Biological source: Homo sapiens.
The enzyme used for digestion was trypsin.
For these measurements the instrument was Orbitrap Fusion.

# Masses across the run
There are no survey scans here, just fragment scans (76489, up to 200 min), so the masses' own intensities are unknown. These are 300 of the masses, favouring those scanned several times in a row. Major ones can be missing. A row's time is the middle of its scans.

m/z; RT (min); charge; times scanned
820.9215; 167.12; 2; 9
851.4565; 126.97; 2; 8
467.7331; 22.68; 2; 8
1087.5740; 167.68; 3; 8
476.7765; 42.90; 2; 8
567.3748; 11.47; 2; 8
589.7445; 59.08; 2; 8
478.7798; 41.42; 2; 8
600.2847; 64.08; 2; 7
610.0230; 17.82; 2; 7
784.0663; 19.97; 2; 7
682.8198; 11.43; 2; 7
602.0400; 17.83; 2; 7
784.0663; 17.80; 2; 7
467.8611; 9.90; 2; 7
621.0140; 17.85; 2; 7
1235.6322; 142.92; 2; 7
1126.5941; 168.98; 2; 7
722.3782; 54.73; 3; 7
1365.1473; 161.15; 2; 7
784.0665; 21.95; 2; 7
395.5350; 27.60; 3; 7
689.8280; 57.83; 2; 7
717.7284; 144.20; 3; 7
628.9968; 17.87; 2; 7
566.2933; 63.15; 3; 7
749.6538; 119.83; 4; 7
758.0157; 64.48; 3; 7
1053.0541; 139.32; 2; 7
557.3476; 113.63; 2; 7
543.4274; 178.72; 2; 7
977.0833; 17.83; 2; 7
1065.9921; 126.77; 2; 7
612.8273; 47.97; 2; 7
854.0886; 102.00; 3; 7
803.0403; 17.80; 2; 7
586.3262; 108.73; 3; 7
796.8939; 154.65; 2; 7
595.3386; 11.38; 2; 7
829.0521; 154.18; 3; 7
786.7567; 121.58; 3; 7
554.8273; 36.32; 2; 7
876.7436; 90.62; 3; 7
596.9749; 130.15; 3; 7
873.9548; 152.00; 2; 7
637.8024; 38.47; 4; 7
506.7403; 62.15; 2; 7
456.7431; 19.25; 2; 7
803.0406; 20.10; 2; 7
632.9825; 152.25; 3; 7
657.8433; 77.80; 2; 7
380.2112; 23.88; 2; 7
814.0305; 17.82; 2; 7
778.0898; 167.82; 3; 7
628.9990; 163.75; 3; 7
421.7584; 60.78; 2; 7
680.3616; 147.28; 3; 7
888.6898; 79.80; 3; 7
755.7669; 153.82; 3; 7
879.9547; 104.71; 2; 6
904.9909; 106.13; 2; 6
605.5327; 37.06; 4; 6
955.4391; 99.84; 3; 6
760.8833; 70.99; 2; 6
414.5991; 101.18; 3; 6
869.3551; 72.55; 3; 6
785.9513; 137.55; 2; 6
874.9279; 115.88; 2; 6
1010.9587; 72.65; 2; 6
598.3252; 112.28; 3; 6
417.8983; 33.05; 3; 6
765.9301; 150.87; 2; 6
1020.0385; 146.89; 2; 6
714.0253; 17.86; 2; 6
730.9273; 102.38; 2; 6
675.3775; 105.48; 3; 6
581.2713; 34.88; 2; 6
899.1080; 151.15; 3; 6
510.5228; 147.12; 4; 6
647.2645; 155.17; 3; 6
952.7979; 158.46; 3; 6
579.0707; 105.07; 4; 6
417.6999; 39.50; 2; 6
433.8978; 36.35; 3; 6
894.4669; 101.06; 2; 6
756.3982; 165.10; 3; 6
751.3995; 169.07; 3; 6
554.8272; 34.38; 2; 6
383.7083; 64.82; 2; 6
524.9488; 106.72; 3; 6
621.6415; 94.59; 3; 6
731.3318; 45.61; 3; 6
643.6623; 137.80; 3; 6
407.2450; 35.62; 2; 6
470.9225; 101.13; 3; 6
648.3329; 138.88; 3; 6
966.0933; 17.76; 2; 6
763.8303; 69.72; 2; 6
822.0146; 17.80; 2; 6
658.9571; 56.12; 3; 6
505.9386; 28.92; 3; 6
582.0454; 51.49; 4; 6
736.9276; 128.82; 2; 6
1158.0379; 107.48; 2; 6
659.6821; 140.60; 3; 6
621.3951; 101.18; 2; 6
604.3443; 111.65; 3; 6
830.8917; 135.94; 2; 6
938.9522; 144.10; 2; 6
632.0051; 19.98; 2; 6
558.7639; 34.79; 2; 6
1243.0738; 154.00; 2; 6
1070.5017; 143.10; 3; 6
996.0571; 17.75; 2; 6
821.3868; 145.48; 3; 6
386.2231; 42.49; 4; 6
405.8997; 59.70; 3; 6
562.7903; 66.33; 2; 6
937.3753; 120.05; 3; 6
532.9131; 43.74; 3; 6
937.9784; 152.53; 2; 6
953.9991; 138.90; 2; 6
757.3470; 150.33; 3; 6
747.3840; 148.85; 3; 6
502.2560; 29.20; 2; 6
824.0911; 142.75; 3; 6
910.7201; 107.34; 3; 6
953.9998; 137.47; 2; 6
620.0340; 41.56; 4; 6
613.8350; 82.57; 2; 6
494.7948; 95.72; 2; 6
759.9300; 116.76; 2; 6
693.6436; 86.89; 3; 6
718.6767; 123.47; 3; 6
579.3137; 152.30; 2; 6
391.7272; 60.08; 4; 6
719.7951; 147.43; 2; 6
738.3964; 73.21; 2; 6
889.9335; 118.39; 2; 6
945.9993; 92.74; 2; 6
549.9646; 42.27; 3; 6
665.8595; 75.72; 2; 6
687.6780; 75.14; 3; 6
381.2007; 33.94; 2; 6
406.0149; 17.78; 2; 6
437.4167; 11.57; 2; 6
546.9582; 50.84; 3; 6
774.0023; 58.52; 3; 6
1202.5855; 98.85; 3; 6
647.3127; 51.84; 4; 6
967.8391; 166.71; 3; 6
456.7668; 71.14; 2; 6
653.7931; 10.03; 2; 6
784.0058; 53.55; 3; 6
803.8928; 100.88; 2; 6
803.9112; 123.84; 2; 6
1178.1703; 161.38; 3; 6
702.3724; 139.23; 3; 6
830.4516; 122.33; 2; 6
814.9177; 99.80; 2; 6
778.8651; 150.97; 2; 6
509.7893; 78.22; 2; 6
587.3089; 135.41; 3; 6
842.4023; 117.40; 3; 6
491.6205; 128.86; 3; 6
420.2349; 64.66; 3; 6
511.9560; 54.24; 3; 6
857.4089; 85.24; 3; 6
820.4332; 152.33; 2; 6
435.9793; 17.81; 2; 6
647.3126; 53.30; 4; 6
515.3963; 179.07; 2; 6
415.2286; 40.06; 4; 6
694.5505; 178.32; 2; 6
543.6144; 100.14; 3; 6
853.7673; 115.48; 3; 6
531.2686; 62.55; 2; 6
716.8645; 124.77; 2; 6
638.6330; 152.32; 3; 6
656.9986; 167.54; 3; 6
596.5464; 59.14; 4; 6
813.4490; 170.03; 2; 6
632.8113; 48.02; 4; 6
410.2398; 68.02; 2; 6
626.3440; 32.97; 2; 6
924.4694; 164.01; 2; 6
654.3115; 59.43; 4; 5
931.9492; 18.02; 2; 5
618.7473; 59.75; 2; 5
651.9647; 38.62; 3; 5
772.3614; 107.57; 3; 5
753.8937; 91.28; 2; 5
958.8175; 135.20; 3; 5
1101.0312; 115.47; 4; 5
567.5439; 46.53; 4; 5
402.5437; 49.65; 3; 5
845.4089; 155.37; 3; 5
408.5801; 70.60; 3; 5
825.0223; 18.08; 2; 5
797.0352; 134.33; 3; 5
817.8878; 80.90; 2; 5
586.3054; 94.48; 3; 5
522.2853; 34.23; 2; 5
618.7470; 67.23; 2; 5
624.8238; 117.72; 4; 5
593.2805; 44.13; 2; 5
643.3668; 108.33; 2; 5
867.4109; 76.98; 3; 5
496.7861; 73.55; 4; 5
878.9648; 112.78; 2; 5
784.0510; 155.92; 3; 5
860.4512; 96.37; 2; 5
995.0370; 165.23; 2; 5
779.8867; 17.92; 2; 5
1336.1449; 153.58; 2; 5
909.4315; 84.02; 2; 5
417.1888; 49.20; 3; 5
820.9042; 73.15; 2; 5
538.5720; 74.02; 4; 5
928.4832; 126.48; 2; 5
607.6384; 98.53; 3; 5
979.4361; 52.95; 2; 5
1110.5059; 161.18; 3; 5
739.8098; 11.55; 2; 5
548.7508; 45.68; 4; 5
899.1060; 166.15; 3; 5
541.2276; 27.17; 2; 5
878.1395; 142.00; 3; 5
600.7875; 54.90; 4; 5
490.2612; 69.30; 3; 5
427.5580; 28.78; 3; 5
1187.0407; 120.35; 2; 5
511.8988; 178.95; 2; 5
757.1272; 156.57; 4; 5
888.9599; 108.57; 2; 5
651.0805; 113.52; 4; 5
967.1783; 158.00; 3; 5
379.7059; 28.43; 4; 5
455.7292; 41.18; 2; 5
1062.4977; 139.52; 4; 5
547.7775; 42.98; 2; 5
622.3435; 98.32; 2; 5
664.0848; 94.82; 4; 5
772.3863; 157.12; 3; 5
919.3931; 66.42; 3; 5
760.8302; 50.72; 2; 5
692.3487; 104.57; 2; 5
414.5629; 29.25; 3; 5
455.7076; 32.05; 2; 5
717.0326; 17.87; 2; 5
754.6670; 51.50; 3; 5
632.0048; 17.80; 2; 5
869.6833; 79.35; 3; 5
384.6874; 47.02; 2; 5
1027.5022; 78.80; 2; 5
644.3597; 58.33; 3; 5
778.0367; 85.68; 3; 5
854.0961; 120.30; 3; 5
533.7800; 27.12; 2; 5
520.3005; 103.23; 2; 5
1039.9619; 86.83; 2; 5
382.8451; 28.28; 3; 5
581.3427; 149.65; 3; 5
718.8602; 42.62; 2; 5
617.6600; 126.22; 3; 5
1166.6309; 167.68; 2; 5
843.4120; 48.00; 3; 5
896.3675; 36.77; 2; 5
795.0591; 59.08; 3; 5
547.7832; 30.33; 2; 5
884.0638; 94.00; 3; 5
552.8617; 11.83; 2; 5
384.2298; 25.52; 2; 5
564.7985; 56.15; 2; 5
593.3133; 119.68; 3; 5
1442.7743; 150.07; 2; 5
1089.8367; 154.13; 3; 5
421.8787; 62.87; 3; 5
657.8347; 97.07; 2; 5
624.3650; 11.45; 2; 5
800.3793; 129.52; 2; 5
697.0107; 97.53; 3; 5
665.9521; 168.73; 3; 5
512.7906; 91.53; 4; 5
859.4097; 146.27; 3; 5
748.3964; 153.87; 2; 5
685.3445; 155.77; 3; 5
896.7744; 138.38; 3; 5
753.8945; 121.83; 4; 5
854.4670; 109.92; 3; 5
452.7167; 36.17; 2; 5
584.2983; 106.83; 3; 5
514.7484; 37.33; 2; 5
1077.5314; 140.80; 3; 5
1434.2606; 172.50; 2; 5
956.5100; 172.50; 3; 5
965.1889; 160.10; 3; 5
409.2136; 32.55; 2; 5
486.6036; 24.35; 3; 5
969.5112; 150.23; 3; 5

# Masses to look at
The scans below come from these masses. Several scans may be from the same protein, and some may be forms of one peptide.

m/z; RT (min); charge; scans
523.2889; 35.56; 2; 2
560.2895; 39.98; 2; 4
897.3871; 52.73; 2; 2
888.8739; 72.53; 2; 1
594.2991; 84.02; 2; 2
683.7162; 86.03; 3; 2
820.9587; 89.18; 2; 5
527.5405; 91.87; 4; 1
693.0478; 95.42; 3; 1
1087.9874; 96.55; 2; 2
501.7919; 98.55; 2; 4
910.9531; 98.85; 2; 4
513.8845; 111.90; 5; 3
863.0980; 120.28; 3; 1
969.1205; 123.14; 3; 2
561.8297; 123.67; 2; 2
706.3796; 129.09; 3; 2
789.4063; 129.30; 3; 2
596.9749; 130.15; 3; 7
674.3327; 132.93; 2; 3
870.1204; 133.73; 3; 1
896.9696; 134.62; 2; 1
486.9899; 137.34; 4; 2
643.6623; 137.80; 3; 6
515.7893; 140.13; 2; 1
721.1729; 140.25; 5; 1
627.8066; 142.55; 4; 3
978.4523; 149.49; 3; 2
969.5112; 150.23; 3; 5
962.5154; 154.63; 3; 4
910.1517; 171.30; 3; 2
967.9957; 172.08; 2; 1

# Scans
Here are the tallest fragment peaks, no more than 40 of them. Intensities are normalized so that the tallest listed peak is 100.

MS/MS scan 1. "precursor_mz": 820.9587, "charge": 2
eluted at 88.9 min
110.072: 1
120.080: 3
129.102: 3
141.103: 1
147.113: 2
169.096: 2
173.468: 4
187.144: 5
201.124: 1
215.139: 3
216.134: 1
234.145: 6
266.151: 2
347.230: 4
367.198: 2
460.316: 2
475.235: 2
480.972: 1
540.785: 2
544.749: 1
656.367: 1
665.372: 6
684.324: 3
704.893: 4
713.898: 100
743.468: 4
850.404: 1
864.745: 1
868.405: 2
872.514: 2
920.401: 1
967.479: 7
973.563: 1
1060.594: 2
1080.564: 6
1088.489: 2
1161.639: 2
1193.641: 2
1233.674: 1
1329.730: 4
Likeliest peptide: TLPPATSTEPSVILSK
Estimated confidence: 0.99
Assignments: 713.898 [y14^2+]; 234.145 [y2]; 665.372 [y13^2+]; 187.144 [a2]; 347.230 [y3]; 704.893 [y14-18^2+]; 743.468 [y7]; 1329.730 [y13]; 215.139 [b2]; 129.102 [y1-18]; 1161.639 [y11]; 1060.594 [y10]; 460.316 [y4]; 266.151 [internal PPA]; 169.096 [internal PA]; 147.113 [y1]; 367.198 [internal PPAT]; 872.514 [y8]; 973.563 [y9]; 656.367 [y13-18^2+]; 201.124 [internal LS]; 216.134 [y2-18]; 141.103 [internal PA-28]

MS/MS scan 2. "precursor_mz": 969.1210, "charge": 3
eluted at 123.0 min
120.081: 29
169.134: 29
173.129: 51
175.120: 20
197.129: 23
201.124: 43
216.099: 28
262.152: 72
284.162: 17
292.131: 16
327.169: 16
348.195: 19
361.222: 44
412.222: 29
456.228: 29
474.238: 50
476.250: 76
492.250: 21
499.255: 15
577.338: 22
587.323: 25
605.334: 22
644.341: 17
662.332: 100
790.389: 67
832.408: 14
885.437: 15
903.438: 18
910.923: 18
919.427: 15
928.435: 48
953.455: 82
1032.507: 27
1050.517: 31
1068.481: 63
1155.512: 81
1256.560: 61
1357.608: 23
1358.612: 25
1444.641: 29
Likeliest peptide: SIFSGIGSTAEPVSQSTTSDYQWDVSR
Estimated confidence: 0.99
Assignments: 662.332 [y5]; 953.455 [y7]; 1155.512 [y9]; 476.250 [y4]; 262.152 [y2]; 790.389 [y6]; 1068.481 [y8]; 1256.560 [y10]; 173.129 [a2]; 474.238 [b5-18]; 928.435 [y16^2+]; 361.222 [y3]; 201.124 [b2]; 1050.517 [b11]; 120.081 [imm F]; 1444.641 [y12]; 412.222 [internal PVSQ]; 169.134 [internal PV-28]; 216.099 [internal SQ]; 1032.507 [b11-18]; 587.323 [b6-18]; 1358.612 [y11 iso1]; 1357.608 [y11]; 197.129 [internal PV]; 577.338 [a6]; 605.334 [b6]; 492.250 [b5]; 175.120 [y1]; 348.195 [b3]; 644.341 [b7-18]; 284.162 [internal PVS]; 292.131 [internal YQ]; 499.255 [internal PVSQS]; 919.427 [y16-18^2+]

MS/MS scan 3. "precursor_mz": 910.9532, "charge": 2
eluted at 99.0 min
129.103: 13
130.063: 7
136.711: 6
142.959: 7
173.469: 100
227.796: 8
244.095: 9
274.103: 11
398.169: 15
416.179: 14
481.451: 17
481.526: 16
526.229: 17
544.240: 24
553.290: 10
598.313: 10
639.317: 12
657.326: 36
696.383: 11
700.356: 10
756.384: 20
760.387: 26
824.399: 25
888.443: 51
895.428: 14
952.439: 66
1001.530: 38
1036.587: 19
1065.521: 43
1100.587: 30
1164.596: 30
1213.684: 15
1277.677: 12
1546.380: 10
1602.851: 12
Likeliest peptide: TGDAAQIVIGAGINM[+15.9949]AM[+15.9949]R
Estimated confidence: 0.90
Assignments: 952.439 [y9]; 888.443 [y9-64]; 1065.521 [y10]; 1001.530 [y10-64]; 657.326 [b7]; 1164.596 [y11]; 1100.587 [y11-64]; 544.240 [b6]; 756.384 [b8]; 526.229 [b6-18]; 1213.684 [y12-64]; 398.169 [b5-18]; 895.428 [y8]; 416.179 [b5]; 639.317 [b7-18]; 1277.677 [y12]; 274.103 [b3]; 244.095 [internal GDA]

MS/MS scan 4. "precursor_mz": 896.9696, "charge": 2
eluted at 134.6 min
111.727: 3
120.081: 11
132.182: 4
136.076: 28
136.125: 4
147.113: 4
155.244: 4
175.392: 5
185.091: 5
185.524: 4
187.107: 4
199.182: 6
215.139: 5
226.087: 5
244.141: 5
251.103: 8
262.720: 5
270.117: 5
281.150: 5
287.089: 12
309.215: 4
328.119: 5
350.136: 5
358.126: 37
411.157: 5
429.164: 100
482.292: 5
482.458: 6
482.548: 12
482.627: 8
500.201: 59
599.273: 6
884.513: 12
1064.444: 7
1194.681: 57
Likeliest peptide: [+27.9949]-EEAAAVPAAAPDDLALLK
Estimated confidence: 0.40
Assignments: 429.164 [b4]; 500.201 [b5]; 1194.681 [y12]; 358.126 [b3]; 287.089 [b2]; 884.513 [y8]; 599.273 [b6]; 411.157 [b4-18]; 147.113 [y1]

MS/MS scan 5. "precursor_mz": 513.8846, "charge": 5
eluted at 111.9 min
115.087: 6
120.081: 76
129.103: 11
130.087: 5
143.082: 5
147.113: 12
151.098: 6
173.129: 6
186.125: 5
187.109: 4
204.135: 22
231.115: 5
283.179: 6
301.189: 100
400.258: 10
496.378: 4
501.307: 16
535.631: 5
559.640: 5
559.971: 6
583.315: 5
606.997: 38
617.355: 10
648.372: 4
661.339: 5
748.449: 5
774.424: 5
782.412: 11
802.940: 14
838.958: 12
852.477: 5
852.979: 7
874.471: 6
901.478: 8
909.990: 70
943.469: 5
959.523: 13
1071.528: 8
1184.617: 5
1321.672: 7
Likeliest peptide: AAINKHIQTLRDWGVDVFTVPGK
Estimated confidence: 0.99
Assignments: 301.189 [y3]; 120.081 [imm F]; 909.990 [b16^2+]; 606.997 [b16^3+]; 204.135 [y2]; 501.307 [y5]; 802.940 [b14^2+]; 959.523 [b17^2+]; 147.113 [y1]; 129.103 [y1-18]; 617.355 [b6-18]; 400.258 [y4]; 901.478 [b16-17^2+]; 852.979 [b15^2+ iso1]; 151.098 [y3^2+]; 115.087 [a2]; 283.179 [y3-18]; 852.477 [b15^2+]; 535.631 [b14^3+]; 774.424 [b13^2+]; 186.125 [y2-18]; 143.082 [b2]; 748.449 [b7]; 130.087 [y1-17]; 187.109 [y2-17]; 648.372 [y6]

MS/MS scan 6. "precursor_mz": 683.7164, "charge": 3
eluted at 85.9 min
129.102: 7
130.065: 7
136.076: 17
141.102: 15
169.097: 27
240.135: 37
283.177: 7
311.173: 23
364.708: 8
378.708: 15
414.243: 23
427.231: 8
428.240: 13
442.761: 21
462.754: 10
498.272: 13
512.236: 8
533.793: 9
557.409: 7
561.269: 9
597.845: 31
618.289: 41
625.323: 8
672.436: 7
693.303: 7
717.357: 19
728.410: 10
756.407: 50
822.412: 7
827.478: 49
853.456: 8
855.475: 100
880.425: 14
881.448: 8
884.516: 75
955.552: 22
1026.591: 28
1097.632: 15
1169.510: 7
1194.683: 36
Likeliest peptide: KREEAAAVPAAAPDDLALLK
Estimated confidence: 0.90
Assignments: 855.475 [b8]; 884.516 [y8]; 756.407 [b7]; 827.478 [a8]; 240.135 [internal PAA]; 1194.683 [y12]; 597.845 [y12^2+]; 1026.591 [y10]; 169.097 [internal PA]; 311.173 [internal PAAA]; 955.552 [y9]; 442.761 [y8^2+]; 1097.632 [y11]; 378.708 [b7^2+]; 141.102 [internal PA-28]; 428.240 [b8^2+]; 728.410 [a7]; 625.323 [internal PDDLAL]; 512.236 [internal PDDLA]; 557.409 [y5]; 129.102 [y1-18]; 672.436 [y6]

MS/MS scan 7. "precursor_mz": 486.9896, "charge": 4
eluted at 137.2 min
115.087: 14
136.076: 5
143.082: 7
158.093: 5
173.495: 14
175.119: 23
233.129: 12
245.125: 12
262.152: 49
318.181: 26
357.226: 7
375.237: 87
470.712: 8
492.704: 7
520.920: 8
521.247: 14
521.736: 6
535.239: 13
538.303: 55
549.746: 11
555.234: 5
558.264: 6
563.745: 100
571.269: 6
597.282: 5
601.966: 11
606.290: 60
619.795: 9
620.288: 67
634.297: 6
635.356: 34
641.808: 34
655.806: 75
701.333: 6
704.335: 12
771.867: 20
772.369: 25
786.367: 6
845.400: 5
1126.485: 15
Likeliest peptide: AALELFEQEGLAPYLSR plus a calcium ion in place of two protons (+37.947 Da), site not determined
Estimated confidence: 0.90
Assignments: 375.237 [y3]; 538.303 [y4]; 262.152 [y2]; 635.356 [y5]; 318.181 [y5^2+]; 772.369 [y13-17^2+]; 175.119 [y1]; 771.867 [y13-18^2+]; 1126.485 [b10]; 115.087 [a2]; 245.125 [y2-17]; 143.082 [b2]; 357.226 [y3-18]; 158.093 [y1-17]; 136.076 [imm Y]; 845.400 [y14^2+]

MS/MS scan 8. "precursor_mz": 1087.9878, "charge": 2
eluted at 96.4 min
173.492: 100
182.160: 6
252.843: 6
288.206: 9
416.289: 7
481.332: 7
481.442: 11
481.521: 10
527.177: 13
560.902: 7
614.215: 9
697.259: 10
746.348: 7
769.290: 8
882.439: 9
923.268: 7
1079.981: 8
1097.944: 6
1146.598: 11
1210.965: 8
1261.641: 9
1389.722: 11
Likeliest peptide: [-17.0265]-QGEDNSTAQDTEELEKEIR
Estimated confidence: 0.90
Assignments: 527.177 [b5]; 1146.598 [y9]; 697.259 [b7-18]; 1261.641 [y10]; 614.215 [b6]; 288.206 [y2]

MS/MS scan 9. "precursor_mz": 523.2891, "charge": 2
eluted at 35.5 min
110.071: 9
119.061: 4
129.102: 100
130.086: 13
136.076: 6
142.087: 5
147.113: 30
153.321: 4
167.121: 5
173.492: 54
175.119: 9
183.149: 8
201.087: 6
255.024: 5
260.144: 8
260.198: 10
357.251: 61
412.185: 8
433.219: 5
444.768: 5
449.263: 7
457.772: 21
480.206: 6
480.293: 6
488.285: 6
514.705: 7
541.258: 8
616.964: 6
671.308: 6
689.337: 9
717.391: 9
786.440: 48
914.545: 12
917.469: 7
Likeliest peptide: MKDNTVPLK
Estimated confidence: 0.99
Assignments: 129.102 [y1-18]; 357.251 [y3]; 786.440 [y7]; 147.113 [y1]; 457.772 [y8^2+]; 130.086 [y1-17]; 260.198 [y2]; 689.337 [b6]; 260.144 [b2]; 449.263 [y8-17^2+]

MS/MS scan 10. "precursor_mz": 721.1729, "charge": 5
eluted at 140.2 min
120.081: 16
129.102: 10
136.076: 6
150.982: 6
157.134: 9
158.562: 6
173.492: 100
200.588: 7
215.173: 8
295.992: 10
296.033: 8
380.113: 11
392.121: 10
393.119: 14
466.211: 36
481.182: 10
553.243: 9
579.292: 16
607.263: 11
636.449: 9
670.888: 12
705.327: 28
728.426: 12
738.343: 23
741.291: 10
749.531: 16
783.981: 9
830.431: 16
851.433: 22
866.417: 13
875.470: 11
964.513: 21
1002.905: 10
Likeliest peptide: M[+15.9949]KDNTVPLKLIALLANGEFHSGEQLGETLGM[+15.9949]SR
Estimated confidence: 0.60
Assignments: 466.211 [y4]; 705.327 [b6]; 120.081 [imm F]; 579.292 [y5]; 866.417 [y8]; 670.888 [b12^2+]; 636.449 [internal PLKLIA]; 783.981 [b14^2+]

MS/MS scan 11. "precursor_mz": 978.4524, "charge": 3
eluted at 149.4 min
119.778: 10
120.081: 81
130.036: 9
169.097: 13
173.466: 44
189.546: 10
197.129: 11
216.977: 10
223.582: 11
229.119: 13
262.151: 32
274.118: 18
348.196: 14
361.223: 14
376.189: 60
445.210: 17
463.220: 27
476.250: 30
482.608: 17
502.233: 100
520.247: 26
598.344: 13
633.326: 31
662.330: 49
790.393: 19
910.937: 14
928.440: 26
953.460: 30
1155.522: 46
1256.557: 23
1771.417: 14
Against scan 2, this peptide measures about 27.99 Da heavier. The peaks in common include that scan's y3, y4, y5, y6, y7, y9, y10 and y16^2+. Shifted by that mass: that scan's b2 to 229.119, b3 to 376.189, b5 to 520.247, b6 to 633.326.
Likeliest peptide: [+27.9949]-SIFSGIGSTAEPVSQSTTSDYQWDVSR
Estimated confidence: 0.90
Assignments: 502.233 [b5-18]; 120.081 [imm F]; 376.189 [b3]; 662.330 [y5]; 1155.522 [y9]; 262.151 [y2]; 633.326 [b6]; 953.460 [y7]; 476.250 [y4]; 463.220 [b4]; 520.247 [b5]; 928.440 [y16^2+]; 1256.557 [y10]; 790.393 [y6]; 445.210 [b4-18]; 361.223 [y3]; 348.196 [a3]; 229.119 [b2]; 197.129 [internal PV]

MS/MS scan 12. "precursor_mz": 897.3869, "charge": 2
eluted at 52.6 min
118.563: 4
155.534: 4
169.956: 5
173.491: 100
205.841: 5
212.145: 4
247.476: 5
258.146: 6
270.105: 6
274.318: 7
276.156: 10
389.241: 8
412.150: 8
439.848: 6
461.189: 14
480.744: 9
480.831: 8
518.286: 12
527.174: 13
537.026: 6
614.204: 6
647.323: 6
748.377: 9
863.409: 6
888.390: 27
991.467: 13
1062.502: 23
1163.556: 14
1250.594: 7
Likeliest peptide: QGEDNSTAQDTEELEK
Estimated confidence: 0.99
Assignments: 888.390 [parent-18^2+]; 1062.502 [y9]; 1163.556 [y10]; 991.467 [y8]; 527.174 [b5-17]; 518.286 [y4]; 276.156 [y2]; 748.377 [y6]; 389.241 [y3]; 412.150 [b4-18]; 1250.594 [y11]; 863.409 [y7]; 614.204 [b6-17]; 258.146 [y2-18]; 647.323 [y5]

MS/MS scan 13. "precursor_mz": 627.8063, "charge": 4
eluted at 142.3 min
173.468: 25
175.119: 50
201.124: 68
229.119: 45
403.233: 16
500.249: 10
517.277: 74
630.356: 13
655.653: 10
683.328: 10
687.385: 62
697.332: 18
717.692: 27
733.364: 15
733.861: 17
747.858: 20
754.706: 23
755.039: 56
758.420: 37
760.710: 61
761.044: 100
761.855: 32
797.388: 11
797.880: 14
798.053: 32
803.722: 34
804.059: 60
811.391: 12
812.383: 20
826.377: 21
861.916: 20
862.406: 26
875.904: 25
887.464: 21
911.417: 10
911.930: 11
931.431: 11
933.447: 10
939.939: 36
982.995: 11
Likeliest peptide: VEESVVNQGWITLQEAGINLDR and a calcium ion in place of two protons (+37.947 Da), position not fixed by the fragments
Estimated confidence: 0.40
Assignments: 517.277 [y4]; 201.124 [a2]; 687.385 [y6]; 175.119 [y1]; 229.119 [b2]; 758.420 [y7]; 812.383 [y14^2+]; 403.233 [y3]; 630.356 [y5]; 982.995 [y17^2+]; 500.249 [y4-17]; 933.447 [y16^2+]

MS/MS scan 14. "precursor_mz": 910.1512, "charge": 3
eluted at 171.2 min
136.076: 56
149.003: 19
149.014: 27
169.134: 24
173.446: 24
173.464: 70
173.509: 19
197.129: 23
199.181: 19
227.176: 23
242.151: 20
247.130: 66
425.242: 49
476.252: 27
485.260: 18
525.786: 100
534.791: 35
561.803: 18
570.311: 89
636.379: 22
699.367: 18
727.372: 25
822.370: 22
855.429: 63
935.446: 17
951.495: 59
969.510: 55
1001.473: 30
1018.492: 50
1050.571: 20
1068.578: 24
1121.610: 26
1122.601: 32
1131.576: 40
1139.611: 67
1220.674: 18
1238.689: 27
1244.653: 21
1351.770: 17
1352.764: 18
Likeliest peptide: QILGQLDGGSVAVLPVIDSTNQYLLD
Estimated confidence: 0.90
Assignments: 1139.611 [b12]; 247.130 [y2]; 951.495 [b10-18]; 136.076 [imm Y]; 969.510 [b10]; 425.242 [internal PVID]; 1122.601 [b12-17]; 1238.689 [b13]; 1121.610 [b12-18]; 1068.578 [b11]; 636.379 [b6-17]; 1050.571 [b11-18]; 242.151 [b2]; 1220.674 [b13-18]; 1352.764 [b14 iso1]; 935.446 [y8-18]; 1351.770 [b14]

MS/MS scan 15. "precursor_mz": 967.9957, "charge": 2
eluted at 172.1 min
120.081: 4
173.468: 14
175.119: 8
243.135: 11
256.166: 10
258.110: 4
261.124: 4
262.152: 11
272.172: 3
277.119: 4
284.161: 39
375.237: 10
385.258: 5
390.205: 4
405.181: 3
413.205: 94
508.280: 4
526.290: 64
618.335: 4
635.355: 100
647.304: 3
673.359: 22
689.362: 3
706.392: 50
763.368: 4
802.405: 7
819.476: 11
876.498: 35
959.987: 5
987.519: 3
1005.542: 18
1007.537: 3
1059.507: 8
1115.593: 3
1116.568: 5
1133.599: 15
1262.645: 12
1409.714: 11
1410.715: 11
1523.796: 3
Relative to scan 7, the neutral mass is about 9.95 Da lighter. The peaks in common include scan 7's y1, y2, y3 and y5.
Likeliest peptide: [+27.9949]-AALELFEQEGLAPYLSR
Estimated confidence: 0.90
Assignments: 635.355 [y5]; 413.205 [b4]; 526.290 [b5]; 706.392 [y6]; 284.161 [b3]; 876.498 [y8]; 673.359 [b6]; 1005.542 [y9]; 1133.599 [y10]; 1262.645 [y11]; 262.152 [y2]; 243.135 [internal LE]; 1410.715 [y12 iso1]; 1409.714 [y12]; 819.476 [y7]; 375.237 [y3]; 256.166 [a3]; 1059.507 [b9]; 175.119 [y1]; 802.405 [b7]; 1116.568 [y10-17]; 508.280 [b5-18]; 390.205 [internal ELF]; 261.124 [internal PY]; 277.119 [internal FE]; 258.110 [internal EQ]; 120.081 [imm F]; 689.362 [y6-17]; 405.181 [internal FEQ]; 1115.593 [y10-18]

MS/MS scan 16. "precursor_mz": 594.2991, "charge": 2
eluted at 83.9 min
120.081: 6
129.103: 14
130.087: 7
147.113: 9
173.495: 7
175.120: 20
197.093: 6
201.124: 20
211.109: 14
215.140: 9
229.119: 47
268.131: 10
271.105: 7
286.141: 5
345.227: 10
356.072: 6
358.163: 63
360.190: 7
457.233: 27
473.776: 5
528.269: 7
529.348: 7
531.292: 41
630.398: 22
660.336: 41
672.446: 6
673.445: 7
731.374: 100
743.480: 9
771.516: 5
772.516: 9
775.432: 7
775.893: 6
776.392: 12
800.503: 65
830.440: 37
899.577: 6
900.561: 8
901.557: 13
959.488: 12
Likeliest peptide: [+27.9949]-TVEVAEGEAVR
Estimated confidence: 0.85
Assignments: 731.374 [y7]; 358.163 [b3]; 229.119 [b2]; 660.336 [y6]; 531.292 [y5]; 830.440 [y8]; 457.233 [b4]; 201.124 [a2]; 175.120 [y1]; 211.109 [b2-18]; 959.488 [y9]; 345.227 [y3]; 528.269 [b5]

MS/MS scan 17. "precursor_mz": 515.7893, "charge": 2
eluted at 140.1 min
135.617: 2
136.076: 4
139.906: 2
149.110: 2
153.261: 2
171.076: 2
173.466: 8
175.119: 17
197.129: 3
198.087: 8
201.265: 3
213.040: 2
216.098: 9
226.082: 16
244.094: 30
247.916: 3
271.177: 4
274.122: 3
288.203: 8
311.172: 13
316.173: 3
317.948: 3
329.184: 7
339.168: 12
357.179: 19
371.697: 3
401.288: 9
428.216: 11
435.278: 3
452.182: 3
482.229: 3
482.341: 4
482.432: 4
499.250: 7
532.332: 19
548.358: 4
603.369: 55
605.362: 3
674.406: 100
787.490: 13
Likeliest peptide: [+27.9949]-NTLAAMLIR
Estimated confidence: 0.90
Assignments: 674.406 [y6]; 603.369 [y5]; 244.094 [b2]; 532.332 [y4]; 357.179 [b3]; 175.119 [y1]; 226.082 [b2-18]; 787.490 [y7]; 339.168 [b3-18]; 428.216 [b4]; 216.098 [a2]; 401.288 [y3]; 288.203 [y2]; 329.184 [a3]; 499.250 [b5]; 271.177 [y2-17]; 482.229 [b5-17]; 316.173 [internal AML]; 274.122 [internal AAM]

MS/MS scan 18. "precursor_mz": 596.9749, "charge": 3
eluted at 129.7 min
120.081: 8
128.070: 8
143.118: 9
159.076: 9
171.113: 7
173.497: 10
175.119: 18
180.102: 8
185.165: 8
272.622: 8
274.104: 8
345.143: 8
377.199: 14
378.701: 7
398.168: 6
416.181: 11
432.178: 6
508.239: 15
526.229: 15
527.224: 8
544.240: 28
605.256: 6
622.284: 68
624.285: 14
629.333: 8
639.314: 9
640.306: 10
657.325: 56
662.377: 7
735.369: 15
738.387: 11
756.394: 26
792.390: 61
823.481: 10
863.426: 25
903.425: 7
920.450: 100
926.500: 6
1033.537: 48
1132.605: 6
Compared with scan 3, this peptide measures about 31.99 Da lighter. Recurring here: that scan's b3, b5, b6, b7 and b8. Shifted by that mass: scan 3's y8 to 863.426, y9 to 920.450, y10 to 1033.537, y11 to 1132.605.
Likeliest peptide: TGDAAQIVIGAGINMAMR
Estimated confidence: 0.99
Assignments: 920.450 [y9]; 622.284 [y5]; 792.390 [y7]; 657.325 [b7]; 1033.537 [y10]; 544.240 [b6]; 756.394 [b8]; 863.426 [y8]; 175.119 [y1]; 508.239 [y4]; 735.369 [y6]; 526.229 [b6-18]; 377.199 [y3]; 416.181 [b5]; 738.387 [b8-18]; 639.314 [b7-18]; 143.118 [internal IG-28]; 159.076 [b2]; 274.104 [b3]; 345.143 [b4]; 629.333 [a7]; 171.113 [internal IG]; 903.425 [y9-17]; 398.168 [b5-18]; 605.256 [y5-17]; 926.500 [b10]; 1132.605 [y11]

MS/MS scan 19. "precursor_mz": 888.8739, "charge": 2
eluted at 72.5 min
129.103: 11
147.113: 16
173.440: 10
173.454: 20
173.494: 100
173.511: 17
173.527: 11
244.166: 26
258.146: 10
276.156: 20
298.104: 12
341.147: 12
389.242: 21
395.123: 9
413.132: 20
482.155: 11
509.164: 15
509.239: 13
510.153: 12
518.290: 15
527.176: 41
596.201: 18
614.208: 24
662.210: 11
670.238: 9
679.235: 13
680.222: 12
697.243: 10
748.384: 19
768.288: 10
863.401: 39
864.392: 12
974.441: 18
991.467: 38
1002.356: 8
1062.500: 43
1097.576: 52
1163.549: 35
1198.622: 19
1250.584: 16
Against scan 12, this peptide measures about 17.03 Da lighter. Shared peaks include scan 12's y3, y4, y6, y7, y8, y9, y10 and y11.
Likeliest peptide: [-17.0265]-QGEDNSTAQDTEELEK
Estimated confidence: 0.99
Assignments: 1062.500 [y9]; 527.176 [b5]; 863.401 [y7]; 991.467 [y8]; 1163.549 [y10]; 614.208 [b6]; 389.242 [y3]; 276.156 [y2]; 413.132 [b4]; 748.384 [y6]; 974.441 [y8-17]; 596.201 [b6-18]; 147.113 [y1]; 1250.584 [y11]; 509.164 [b5-18]; 518.290 [y4]; 298.104 [b3]; 510.153 [b5-17]; 129.103 [y1-18]; 768.288 [b8-18]; 697.243 [b7-18]; 258.146 [y2-18]; 395.123 [b4-18]

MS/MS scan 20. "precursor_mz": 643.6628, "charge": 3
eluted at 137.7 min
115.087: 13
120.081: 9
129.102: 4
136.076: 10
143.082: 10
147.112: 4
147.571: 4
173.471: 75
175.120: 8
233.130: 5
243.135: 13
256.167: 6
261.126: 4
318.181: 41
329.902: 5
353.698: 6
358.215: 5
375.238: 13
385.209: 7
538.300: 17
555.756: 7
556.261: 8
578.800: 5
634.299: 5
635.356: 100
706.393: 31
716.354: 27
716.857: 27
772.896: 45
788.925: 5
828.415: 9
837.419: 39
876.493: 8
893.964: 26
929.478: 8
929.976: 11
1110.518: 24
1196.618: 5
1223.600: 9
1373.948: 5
Compared with scan 15, the neutral mass is about 6.01 Da lighter. Recurring here: that scan's y1, y3, y5, y6 and y8.
Likeliest peptide: AALELFEQEGLAPYLSR + a sodium ion in place of a proton (+21.982 Da) (site open)
Estimated confidence: 0.90
Assignments: 635.356 [y5]; 772.896 [y13^2+]; 318.181 [y5^2+]; 837.419 [y14^2+]; 706.393 [y6]; 716.857 [y12^2+ iso1]; 716.354 [y12^2+]; 893.964 [y15^2+]; 1110.518 [b10]; 538.300 [y4]; 243.135 [internal LE]; 375.238 [y3]; 115.087 [a2]; 929.976 [y16^2+ iso1]; 136.076 [imm Y]; 143.082 [b2]; 1223.600 [b11]; 828.415 [y14-18^2+]; 120.081 [imm F]; 175.120 [y1]; 876.493 [y8]; 929.478 [y16^2+]; 385.209 [b4]; 353.698 [y6^2+]; 256.167 [b3]; 634.299 [y11-17^2+]; 233.130 [internal PY-28]; 358.215 [y3-17]; 261.126 [internal PY]

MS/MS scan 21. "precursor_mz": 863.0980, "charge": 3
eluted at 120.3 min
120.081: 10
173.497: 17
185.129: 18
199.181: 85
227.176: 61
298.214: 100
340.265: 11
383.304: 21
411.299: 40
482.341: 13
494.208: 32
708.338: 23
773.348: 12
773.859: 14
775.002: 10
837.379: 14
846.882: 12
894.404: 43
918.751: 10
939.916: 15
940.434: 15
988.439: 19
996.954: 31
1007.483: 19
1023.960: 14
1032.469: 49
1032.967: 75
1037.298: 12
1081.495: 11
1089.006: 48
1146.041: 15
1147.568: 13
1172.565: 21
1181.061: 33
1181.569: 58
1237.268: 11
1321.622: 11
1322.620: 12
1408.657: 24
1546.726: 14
Likeliest peptide: LIALLANGEFHSGEQLGETLGM[+15.9949]S[+27.9949]R
Estimated confidence: 0.85
Assignments: 298.214 [b3]; 199.181 [a2]; 1032.967 [y19^2+ iso1]; 227.176 [b2]; 1181.569 [y22^2+ iso1]; 1032.469 [y19^2+]; 1089.006 [y20^2+]; 894.404 [y8]; 411.299 [b4]; 1181.061 [y22^2+]; 494.208 [y4]; 996.954 [y18^2+]; 1408.657 [y13]; 708.338 [y6]; 1172.565 [y22-17^2+]; 383.304 [a4]; 1007.483 [y9]; 988.439 [y18-17^2+]; 185.129 [internal IA]; 939.916 [y17^2+]; 837.379 [y7]; 1023.960 [y19-17^2+]; 1322.620 [y12 iso1]; 846.882 [y15^2+]; 773.348 [y14^2+]; 1321.622 [y12]; 120.081 [imm F]

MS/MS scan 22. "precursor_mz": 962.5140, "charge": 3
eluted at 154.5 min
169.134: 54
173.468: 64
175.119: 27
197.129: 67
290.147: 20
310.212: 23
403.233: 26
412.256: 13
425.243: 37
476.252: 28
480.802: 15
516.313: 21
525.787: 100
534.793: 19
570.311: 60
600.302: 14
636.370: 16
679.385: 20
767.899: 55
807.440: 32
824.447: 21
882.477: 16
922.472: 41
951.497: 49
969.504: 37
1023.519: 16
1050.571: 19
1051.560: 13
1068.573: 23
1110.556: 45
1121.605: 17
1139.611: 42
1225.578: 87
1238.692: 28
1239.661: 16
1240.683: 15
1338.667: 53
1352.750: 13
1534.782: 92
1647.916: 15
Compared with scan 14, the neutral mass is about 157.09 Da heavier. Recurring here: scan 14's b10, b11, b12 and b13.
Likeliest peptide: QILGQLDGGSVAVLPVIDSTN[+0.9840]QYLLDR
Estimated confidence: 0.95
Assignments: 1534.782 [y13]; 1225.578 [y10]; 197.129 [internal PV]; 767.899 [y13^2+]; 169.134 [internal PV-28]; 1338.667 [y11]; 951.497 [b10-18]; 1110.556 [y9]; 1139.611 [b12]; 922.472 [y7]; 969.504 [b10]; 425.243 [internal PVID]; 807.440 [y6]; 1238.692 [b13]; 175.119 [y1]; 403.233 [y3]; 310.212 [internal VLP]; 1068.573 [b11]; 516.313 [y4]; 824.447 [y14^2+]; 290.147 [y2]; 679.385 [y5]; 1050.571 [b11-18]; 1121.605 [b12-18]; 882.477 [b9]; 1023.519 [y8]; 636.370 [b6-17]; 412.256 [b4]; 1051.560 [b11-17]

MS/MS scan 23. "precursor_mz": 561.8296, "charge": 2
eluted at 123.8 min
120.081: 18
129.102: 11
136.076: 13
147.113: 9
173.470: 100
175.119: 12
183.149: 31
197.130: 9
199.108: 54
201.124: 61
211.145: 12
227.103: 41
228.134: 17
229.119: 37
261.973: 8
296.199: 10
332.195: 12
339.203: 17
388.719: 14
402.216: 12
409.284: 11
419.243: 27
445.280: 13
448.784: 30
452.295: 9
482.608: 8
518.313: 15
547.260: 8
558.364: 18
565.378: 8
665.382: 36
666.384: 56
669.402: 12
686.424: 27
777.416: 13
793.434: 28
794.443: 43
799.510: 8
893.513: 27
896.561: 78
Likeliest peptide: PEPIQLLNAK
Estimated confidence: 0.99
Assignments: 896.561 [y8]; 201.124 [y2-17]; 199.108 [a2]; 227.103 [b2]; 448.784 [y8^2+]; 686.424 [y6]; 558.364 [y5]; 339.203 [internal PIQ]; 445.280 [y4]; 332.195 [y3]; 669.402 [y6-17]; 129.102 [y1-18]; 147.113 [y1]; 799.510 [y7]; 565.378 [internal PIQLL]

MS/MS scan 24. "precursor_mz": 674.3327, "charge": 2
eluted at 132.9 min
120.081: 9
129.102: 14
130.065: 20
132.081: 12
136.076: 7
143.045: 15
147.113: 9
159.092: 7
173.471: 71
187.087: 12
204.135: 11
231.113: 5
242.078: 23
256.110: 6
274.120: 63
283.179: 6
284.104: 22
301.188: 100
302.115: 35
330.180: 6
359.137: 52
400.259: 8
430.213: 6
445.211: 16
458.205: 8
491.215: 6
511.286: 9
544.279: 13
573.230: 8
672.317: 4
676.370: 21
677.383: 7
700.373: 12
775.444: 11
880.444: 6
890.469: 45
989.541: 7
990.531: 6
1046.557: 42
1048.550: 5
Against scan 5, this peptide measures about 1217.74 Da lighter. The peaks in common include that scan's y1, y2, y3 and y4.
Likeliest peptide: DWGVDVFT[+27.9949]VPGK
Estimated confidence: 0.90
Assignments: 301.188 [y3]; 274.120 [a2]; 359.137 [b3]; 890.469 [y8]; 1046.557 [y10]; 302.115 [b2]; 284.104 [b2-18]; 676.370 [y6]; 129.102 [y1-18]; 775.444 [y7]; 204.135 [y2]; 147.113 [y1]; 120.081 [imm F]; 511.286 [y5-18]; 458.205 [b4]; 400.259 [y4]; 573.230 [b5]; 159.092 [imm W]; 989.541 [y9]; 430.213 [a4]; 283.179 [y3-18]; 491.215 [internal DVFT[+27.9949]]

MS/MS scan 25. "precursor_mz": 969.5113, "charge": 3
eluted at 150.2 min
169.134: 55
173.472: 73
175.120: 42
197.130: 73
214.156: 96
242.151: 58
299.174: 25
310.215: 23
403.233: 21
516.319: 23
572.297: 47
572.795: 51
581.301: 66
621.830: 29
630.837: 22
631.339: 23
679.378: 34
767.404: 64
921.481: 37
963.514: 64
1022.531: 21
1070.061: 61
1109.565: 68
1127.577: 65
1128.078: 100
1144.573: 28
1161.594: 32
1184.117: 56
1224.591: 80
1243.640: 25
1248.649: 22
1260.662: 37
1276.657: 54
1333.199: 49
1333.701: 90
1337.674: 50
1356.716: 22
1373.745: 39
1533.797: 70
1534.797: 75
Compared with scan 22, the neutral mass is about 20.99 Da heavier. The peaks in common include that scan's y1, y3, y4 and y5.
Likeliest peptide: QILGQLDGGSVAVLPVIDSTNQYLLDR + a sodium ion in place of a proton (+21.982 Da) (site open)
Estimated confidence: 0.90
Assignments: 1128.078 [y21^2+ iso1]; 214.156 [a2]; 1333.701 [y25^2+ iso1]; 1224.591 [y10]; 1534.797 [y13 iso1]; 197.130 [internal PV]; 1533.797 [y13]; 1109.565 [y9]; 1127.577 [y21^2+]; 767.404 [y13^2+]; 963.514 [parent-18^3+]; 242.151 [b2]; 1184.117 [y22^2+]; 169.134 [internal PV-28]; 1276.657 [y24^2+]; 1337.674 [y11]; 1333.199 [y25^2+]; 175.120 [y1]; 1373.745 [b14]; 1260.662 [b13]; 921.481 [y7]; 679.378 [y5]; 1161.594 [b12]; 1144.573 [b12-17]; 1243.640 [b13-17]; 299.174 [internal LGQ]; 310.215 [internal VLP]; 516.319 [y4]; 1356.716 [b14-17]; 1022.531 [y8]; 403.233 [y3]

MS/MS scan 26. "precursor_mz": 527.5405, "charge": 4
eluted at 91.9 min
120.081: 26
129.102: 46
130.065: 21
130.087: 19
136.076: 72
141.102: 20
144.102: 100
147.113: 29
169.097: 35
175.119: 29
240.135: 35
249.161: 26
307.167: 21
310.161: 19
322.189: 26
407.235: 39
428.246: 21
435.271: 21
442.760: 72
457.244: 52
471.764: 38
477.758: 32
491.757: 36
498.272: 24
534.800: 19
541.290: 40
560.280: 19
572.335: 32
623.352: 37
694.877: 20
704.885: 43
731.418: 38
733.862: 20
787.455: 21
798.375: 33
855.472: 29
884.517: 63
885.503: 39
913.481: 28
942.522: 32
Likeliest peptide: K[+58.0055]REEAAAVPAAAPDDLALLK
Estimated confidence: 0.30
Assignments: 442.760 [y8^2+]; 884.517 [y8]; 457.244 [b8^2+]; 129.102 [y1-18]; 541.290 [b10^2+]; 240.135 [internal PAA]; 147.113 [y1]; 913.481 [b8]; 787.455 [y7]; 130.087 [y1-17]

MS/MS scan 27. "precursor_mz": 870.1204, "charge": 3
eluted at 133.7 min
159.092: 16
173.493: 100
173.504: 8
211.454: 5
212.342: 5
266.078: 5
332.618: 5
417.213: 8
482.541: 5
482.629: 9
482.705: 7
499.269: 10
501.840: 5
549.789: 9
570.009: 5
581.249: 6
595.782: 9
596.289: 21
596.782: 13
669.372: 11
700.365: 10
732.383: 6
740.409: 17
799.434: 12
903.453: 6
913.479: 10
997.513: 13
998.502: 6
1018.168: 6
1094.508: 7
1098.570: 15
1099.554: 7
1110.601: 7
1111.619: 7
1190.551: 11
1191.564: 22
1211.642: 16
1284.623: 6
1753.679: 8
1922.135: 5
Likeliest peptide: RVEESVVNQGWITLQEAGINLD[-18.0106]R
Estimated confidence: 0.85
Assignments: 740.409 [y7]; 159.092 [imm W]; 1211.642 [y11]; 1098.570 [b10]; 997.513 [y9]; 799.434 [b7]; 669.372 [y6]; 700.365 [b6]; 913.479 [b8]; 499.269 [y4]; 549.789 [b10^2+]; 1110.601 [y10]; 1284.623 [b11]

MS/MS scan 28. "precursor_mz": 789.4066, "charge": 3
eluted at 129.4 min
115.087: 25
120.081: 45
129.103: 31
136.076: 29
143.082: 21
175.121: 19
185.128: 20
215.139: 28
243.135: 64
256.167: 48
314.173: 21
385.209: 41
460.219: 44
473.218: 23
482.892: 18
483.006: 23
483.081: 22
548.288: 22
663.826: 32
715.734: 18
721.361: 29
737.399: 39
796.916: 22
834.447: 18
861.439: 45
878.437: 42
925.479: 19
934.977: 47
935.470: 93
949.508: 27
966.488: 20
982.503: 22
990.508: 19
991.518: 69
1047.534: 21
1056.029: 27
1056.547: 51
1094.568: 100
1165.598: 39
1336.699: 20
Relative to scan 20, this peptide measures about 437.23 Da heavier. Shared peaks include scan 20's b2, b3 and b4. Moved by the same mass, divided by the ion's charge: that scan's y12^2+ to 934.977 (y15^2+ here), y13^2+ to 991.518 (y16^2+ here), y14^2+ to 1056.029 (y17^2+ here).
Likeliest peptide: AALELFEQEGLAPYLSRW[+15.9949]EK
Estimated confidence: 0.70
Assignments: 1094.568 [y8]; 935.470 [y15^2+ iso1]; 991.518 [y16^2+]; 243.135 [internal LE]; 256.167 [b3]; 934.977 [y15^2+]; 120.081 [imm F]; 861.439 [y14^2+]; 460.219 [y3-18]; 385.209 [b4]; 1165.598 [y9]; 129.103 [y1-18]; 721.361 [y5]; 136.076 [imm Y]; 215.139 [internal LE-28]; 1056.029 [y17^2+]; 115.087 [a2]; 796.916 [y13^2+]; 982.503 [y16-18^2+]; 143.082 [b2]; 314.173 [internal ALE]; 185.128 [internal AL]; 834.447 [y6]

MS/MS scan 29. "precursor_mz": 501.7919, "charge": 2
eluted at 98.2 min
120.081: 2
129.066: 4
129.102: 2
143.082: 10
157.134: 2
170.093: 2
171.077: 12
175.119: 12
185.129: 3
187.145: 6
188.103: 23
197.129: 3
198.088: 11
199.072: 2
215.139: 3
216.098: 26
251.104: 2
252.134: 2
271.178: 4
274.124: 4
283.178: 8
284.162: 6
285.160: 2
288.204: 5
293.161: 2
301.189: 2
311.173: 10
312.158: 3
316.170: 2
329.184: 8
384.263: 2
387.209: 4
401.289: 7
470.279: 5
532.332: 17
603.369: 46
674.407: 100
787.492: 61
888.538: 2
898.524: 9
Relative to scan 17, this peptide measures about 27.99 Da lighter. Shared peaks include that scan's y1, y2, y3, y4, y5, y6 and y7. Moved by the same mass: scan 17's b2 to 216.098, b3 to 329.184.
Likeliest peptide: NTLAAMLIR
Estimated confidence: 0.99
Assignments: 674.407 [y6]; 787.492 [y7]; 603.369 [y5]; 216.098 [b2]; 188.103 [a2]; 532.332 [y4]; 175.119 [y1]; 198.088 [b2-18]; 311.173 [b3-18]; 143.082 [internal AA]; 329.184 [b3]; 401.289 [y3]; 187.145 [internal TL-28]; 288.204 [y2]; 387.209 [internal LAAM]; 271.178 [y2-17]; 274.124 [internal AAM]; 312.158 [b3-17]; 197.129 [internal TL-18]; 185.129 [internal LA]; 215.139 [internal TL]; 384.263 [y3-17]; 888.538 [y8]; 199.072 [b2-17]; 301.189 [a3]; 316.170 [internal AML]; 157.134 [internal LA-28]

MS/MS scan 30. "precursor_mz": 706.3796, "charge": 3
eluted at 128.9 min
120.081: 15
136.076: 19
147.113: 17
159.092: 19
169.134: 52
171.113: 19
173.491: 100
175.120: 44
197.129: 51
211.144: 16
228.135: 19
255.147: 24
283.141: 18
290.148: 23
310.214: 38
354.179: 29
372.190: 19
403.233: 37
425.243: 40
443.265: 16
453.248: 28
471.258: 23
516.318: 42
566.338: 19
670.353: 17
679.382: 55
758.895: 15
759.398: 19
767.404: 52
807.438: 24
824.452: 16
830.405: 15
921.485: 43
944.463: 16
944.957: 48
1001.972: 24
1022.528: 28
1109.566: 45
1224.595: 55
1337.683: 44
Compared with scan 22, this peptide measures about 768.40 Da lighter. Shared peaks include scan 22's y1, y2, y3, y4, y5 and y6.
Likeliest peptide: GGSVAVLPVIDSTNQYLLDR
Estimated confidence: 0.99
Assignments: 679.382 [y5]; 1224.595 [y10]; 169.134 [internal PV-28]; 767.404 [y13^2+]; 197.129 [internal PV]; 1109.566 [y9]; 1337.683 [y11]; 175.120 [y1]; 921.485 [y7]; 516.318 [y4]; 425.243 [internal PVID]; 310.214 [internal VLP]; 403.233 [y3]; 354.179 [b5-18]; 453.248 [b6-18]; 1022.528 [y8]; 807.438 [y6]; 290.148 [y2]; 471.258 [b6]; 372.190 [b5]; 136.076 [imm Y]; 759.398 [y13-17^2+ iso1]; 566.338 [b7-18]; 171.113 [internal VA]; 283.141 [b4-18]; 443.265 [a6]; 211.144 [internal LP]; 758.895 [y13-17^2+]

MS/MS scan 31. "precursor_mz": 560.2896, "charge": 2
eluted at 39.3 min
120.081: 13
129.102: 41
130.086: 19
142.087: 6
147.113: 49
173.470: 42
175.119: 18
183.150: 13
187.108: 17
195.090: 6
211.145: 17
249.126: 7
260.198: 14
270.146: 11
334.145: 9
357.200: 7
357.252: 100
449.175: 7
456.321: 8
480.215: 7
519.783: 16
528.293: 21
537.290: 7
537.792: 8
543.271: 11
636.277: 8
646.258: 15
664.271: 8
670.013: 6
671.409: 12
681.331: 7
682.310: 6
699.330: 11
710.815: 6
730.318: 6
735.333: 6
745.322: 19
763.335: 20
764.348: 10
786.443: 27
Against scan 9, the neutral mass is about 74.00 Da heavier. The peaks in common include that scan's y1, y2, y3 and y7. Moved by the same mass: that scan's b2 to 334.145, b6 to 763.335.
Likeliest peptide: M[+15.9949]K[+58.0055]DNTVPLK
Estimated confidence: 0.75
Assignments: 357.252 [y3]; 147.113 [y1]; 129.102 [y1-18]; 786.443 [y7]; 528.293 [parent-64^2+]; 763.335 [b6]; 745.322 [b6-18]; 130.086 [y1-17]; 211.145 [internal PL]; 646.258 [b5-18]; 260.198 [y2]; 183.150 [internal PL-28]; 671.409 [y6]; 270.146 [b2-64]; 699.330 [b6-64]; 334.145 [b2]; 664.271 [b5]; 456.321 [y4]; 449.175 [b3]

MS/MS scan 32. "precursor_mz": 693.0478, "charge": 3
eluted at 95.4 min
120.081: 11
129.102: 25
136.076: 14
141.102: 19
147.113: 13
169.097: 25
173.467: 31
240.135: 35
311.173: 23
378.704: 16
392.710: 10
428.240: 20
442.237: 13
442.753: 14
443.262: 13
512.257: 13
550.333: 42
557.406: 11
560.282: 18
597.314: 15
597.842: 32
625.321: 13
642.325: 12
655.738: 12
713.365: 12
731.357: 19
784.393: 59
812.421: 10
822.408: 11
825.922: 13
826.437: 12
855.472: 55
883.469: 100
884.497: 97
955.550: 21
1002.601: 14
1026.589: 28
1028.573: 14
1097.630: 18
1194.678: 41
Likeliest peptide: none found

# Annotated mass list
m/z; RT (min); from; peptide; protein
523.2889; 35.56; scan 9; MKDNTVPLK; birA of Escherichia coli, a contaminant
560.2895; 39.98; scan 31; M[+15.9949]K[+58.0055]DNTVPLK (uncertain); birA of Escherichia coli, a contaminant, if the peptide is right
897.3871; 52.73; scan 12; QGEDNSTAQDTEELEK; MTDH
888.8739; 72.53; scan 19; [-17.0265]-QGEDNSTAQDTEELEK; MTDH
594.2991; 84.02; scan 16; [+27.9949]-TVEVAEGEAVR; MTDH
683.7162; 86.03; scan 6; KREEAAAVPAAAPDDLALLK; MTDH
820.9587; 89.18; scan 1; TLPPATSTEPSVILSK; MTDH
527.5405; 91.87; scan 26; K[+58.0055]REEAAAVPAAAPDDLALLK (only a guess); MTDH, if the peptide is right
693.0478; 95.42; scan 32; not assigned; -
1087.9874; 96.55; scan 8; [-17.0265]-QGEDNSTAQDTEELEKEIR; MTDH
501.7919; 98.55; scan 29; NTLAAMLIR; birA of Escherichia coli, a contaminant
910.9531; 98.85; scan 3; TGDAAQIVIGAGINM[+15.9949]AM[+15.9949]R; birA of Escherichia coli, a contaminant
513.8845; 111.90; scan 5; AAINKHIQTLRDWGVDVFTVPGK; birA of Escherichia coli, a contaminant
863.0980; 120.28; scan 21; LIALLANGEFHSGEQLGETLGM[+15.9949]S[+27.9949]R; birA of Escherichia coli, a contaminant
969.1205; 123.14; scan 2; SIFSGIGSTAEPVSQSTTSDYQWDVSR; MTDH
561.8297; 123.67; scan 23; PEPIQLLNAK; birA of Escherichia coli, a contaminant
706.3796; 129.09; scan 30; GGSVAVLPVIDSTNQYLLDR; birA of Escherichia coli, a contaminant
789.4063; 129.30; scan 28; AALELFEQEGLAPYLSRW[+15.9949]EK (uncertain); birA of Escherichia coli, a contaminant, if the peptide is right
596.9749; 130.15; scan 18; TGDAAQIVIGAGINMAMR; birA of Escherichia coli, a contaminant
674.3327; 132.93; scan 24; DWGVDVFT[+27.9949]VPGK; birA of Escherichia coli, a contaminant
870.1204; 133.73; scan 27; RVEESVVNQGWITLQEAGINLD[-18.0106]R; birA of Escherichia coli, a contaminant
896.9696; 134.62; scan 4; [+27.9949]-EEAAAVPAAAPDDLALLK (only a guess); MTDH, if the peptide is right
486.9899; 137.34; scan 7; AALELFEQEGLAPYLSR with a calcium ion in place of two protons (+37.947 Da); the site is not settled; birA of Escherichia coli, a contaminant
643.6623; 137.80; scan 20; AALELFEQEGLAPYLSR + a sodium ion in place of a proton (+21.982 Da) (site open); birA of Escherichia coli, a contaminant
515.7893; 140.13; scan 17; [+27.9949]-NTLAAMLIR; birA of Escherichia coli, a contaminant
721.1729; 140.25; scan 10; M[+15.9949]KDNTVPLKLIALLANGEFHSGEQLGETLGM[+15.9949]SR (uncertain); birA of Escherichia coli, a contaminant, if the peptide is right
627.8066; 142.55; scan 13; VEESVVNQGWITLQEAGINLDR with a calcium ion in place of two protons (+37.947 Da) (unlocalised) (only a guess); birA of Escherichia coli, a contaminant, if the peptide is right
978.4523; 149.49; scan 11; [+27.9949]-SIFSGIGSTAEPVSQSTTSDYQWDVSR; MTDH
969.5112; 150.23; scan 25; QILGQLDGGSVAVLPVIDSTNQYLLDR and a sodium ion in place of a proton (+21.982 Da), position not fixed by the fragments; birA of Escherichia coli, a contaminant
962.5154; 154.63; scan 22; QILGQLDGGSVAVLPVIDSTN[+0.9840]QYLLDR; birA of Escherichia coli, a contaminant
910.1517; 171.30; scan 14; QILGQLDGGSVAVLPVIDSTNQYLLD; birA of Escherichia coli, a contaminant
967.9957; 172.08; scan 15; [+27.9949]-AALELFEQEGLAPYLSR; birA of Escherichia coli, a contaminant

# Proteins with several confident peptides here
- Scans 1, 2, 6, 8, 11, 12, 16 and 19: 6 peptides of Protein LYRIC (MTDH, Q86UE4). These scans cover residues 88-107, 132-142, 344-370, 452-470 and 511-526 of its 582 residues. Scans 4 and 26 may belong here too.
- Scans 3, 5, 7, 9, 14, 15, 17, 18, 20, 21, 22, 23, 24, 25, 27, 29 and 30: 12 peptides of Bifunctional ligase/repressor BirA (birA, P06709, Escherichia coli), a common contaminant. These scans cover residues 1-56, 61-97, 195-244 and 248-264 of its 321 residues. Scans 10, 13, 28 and 31 may belong here too.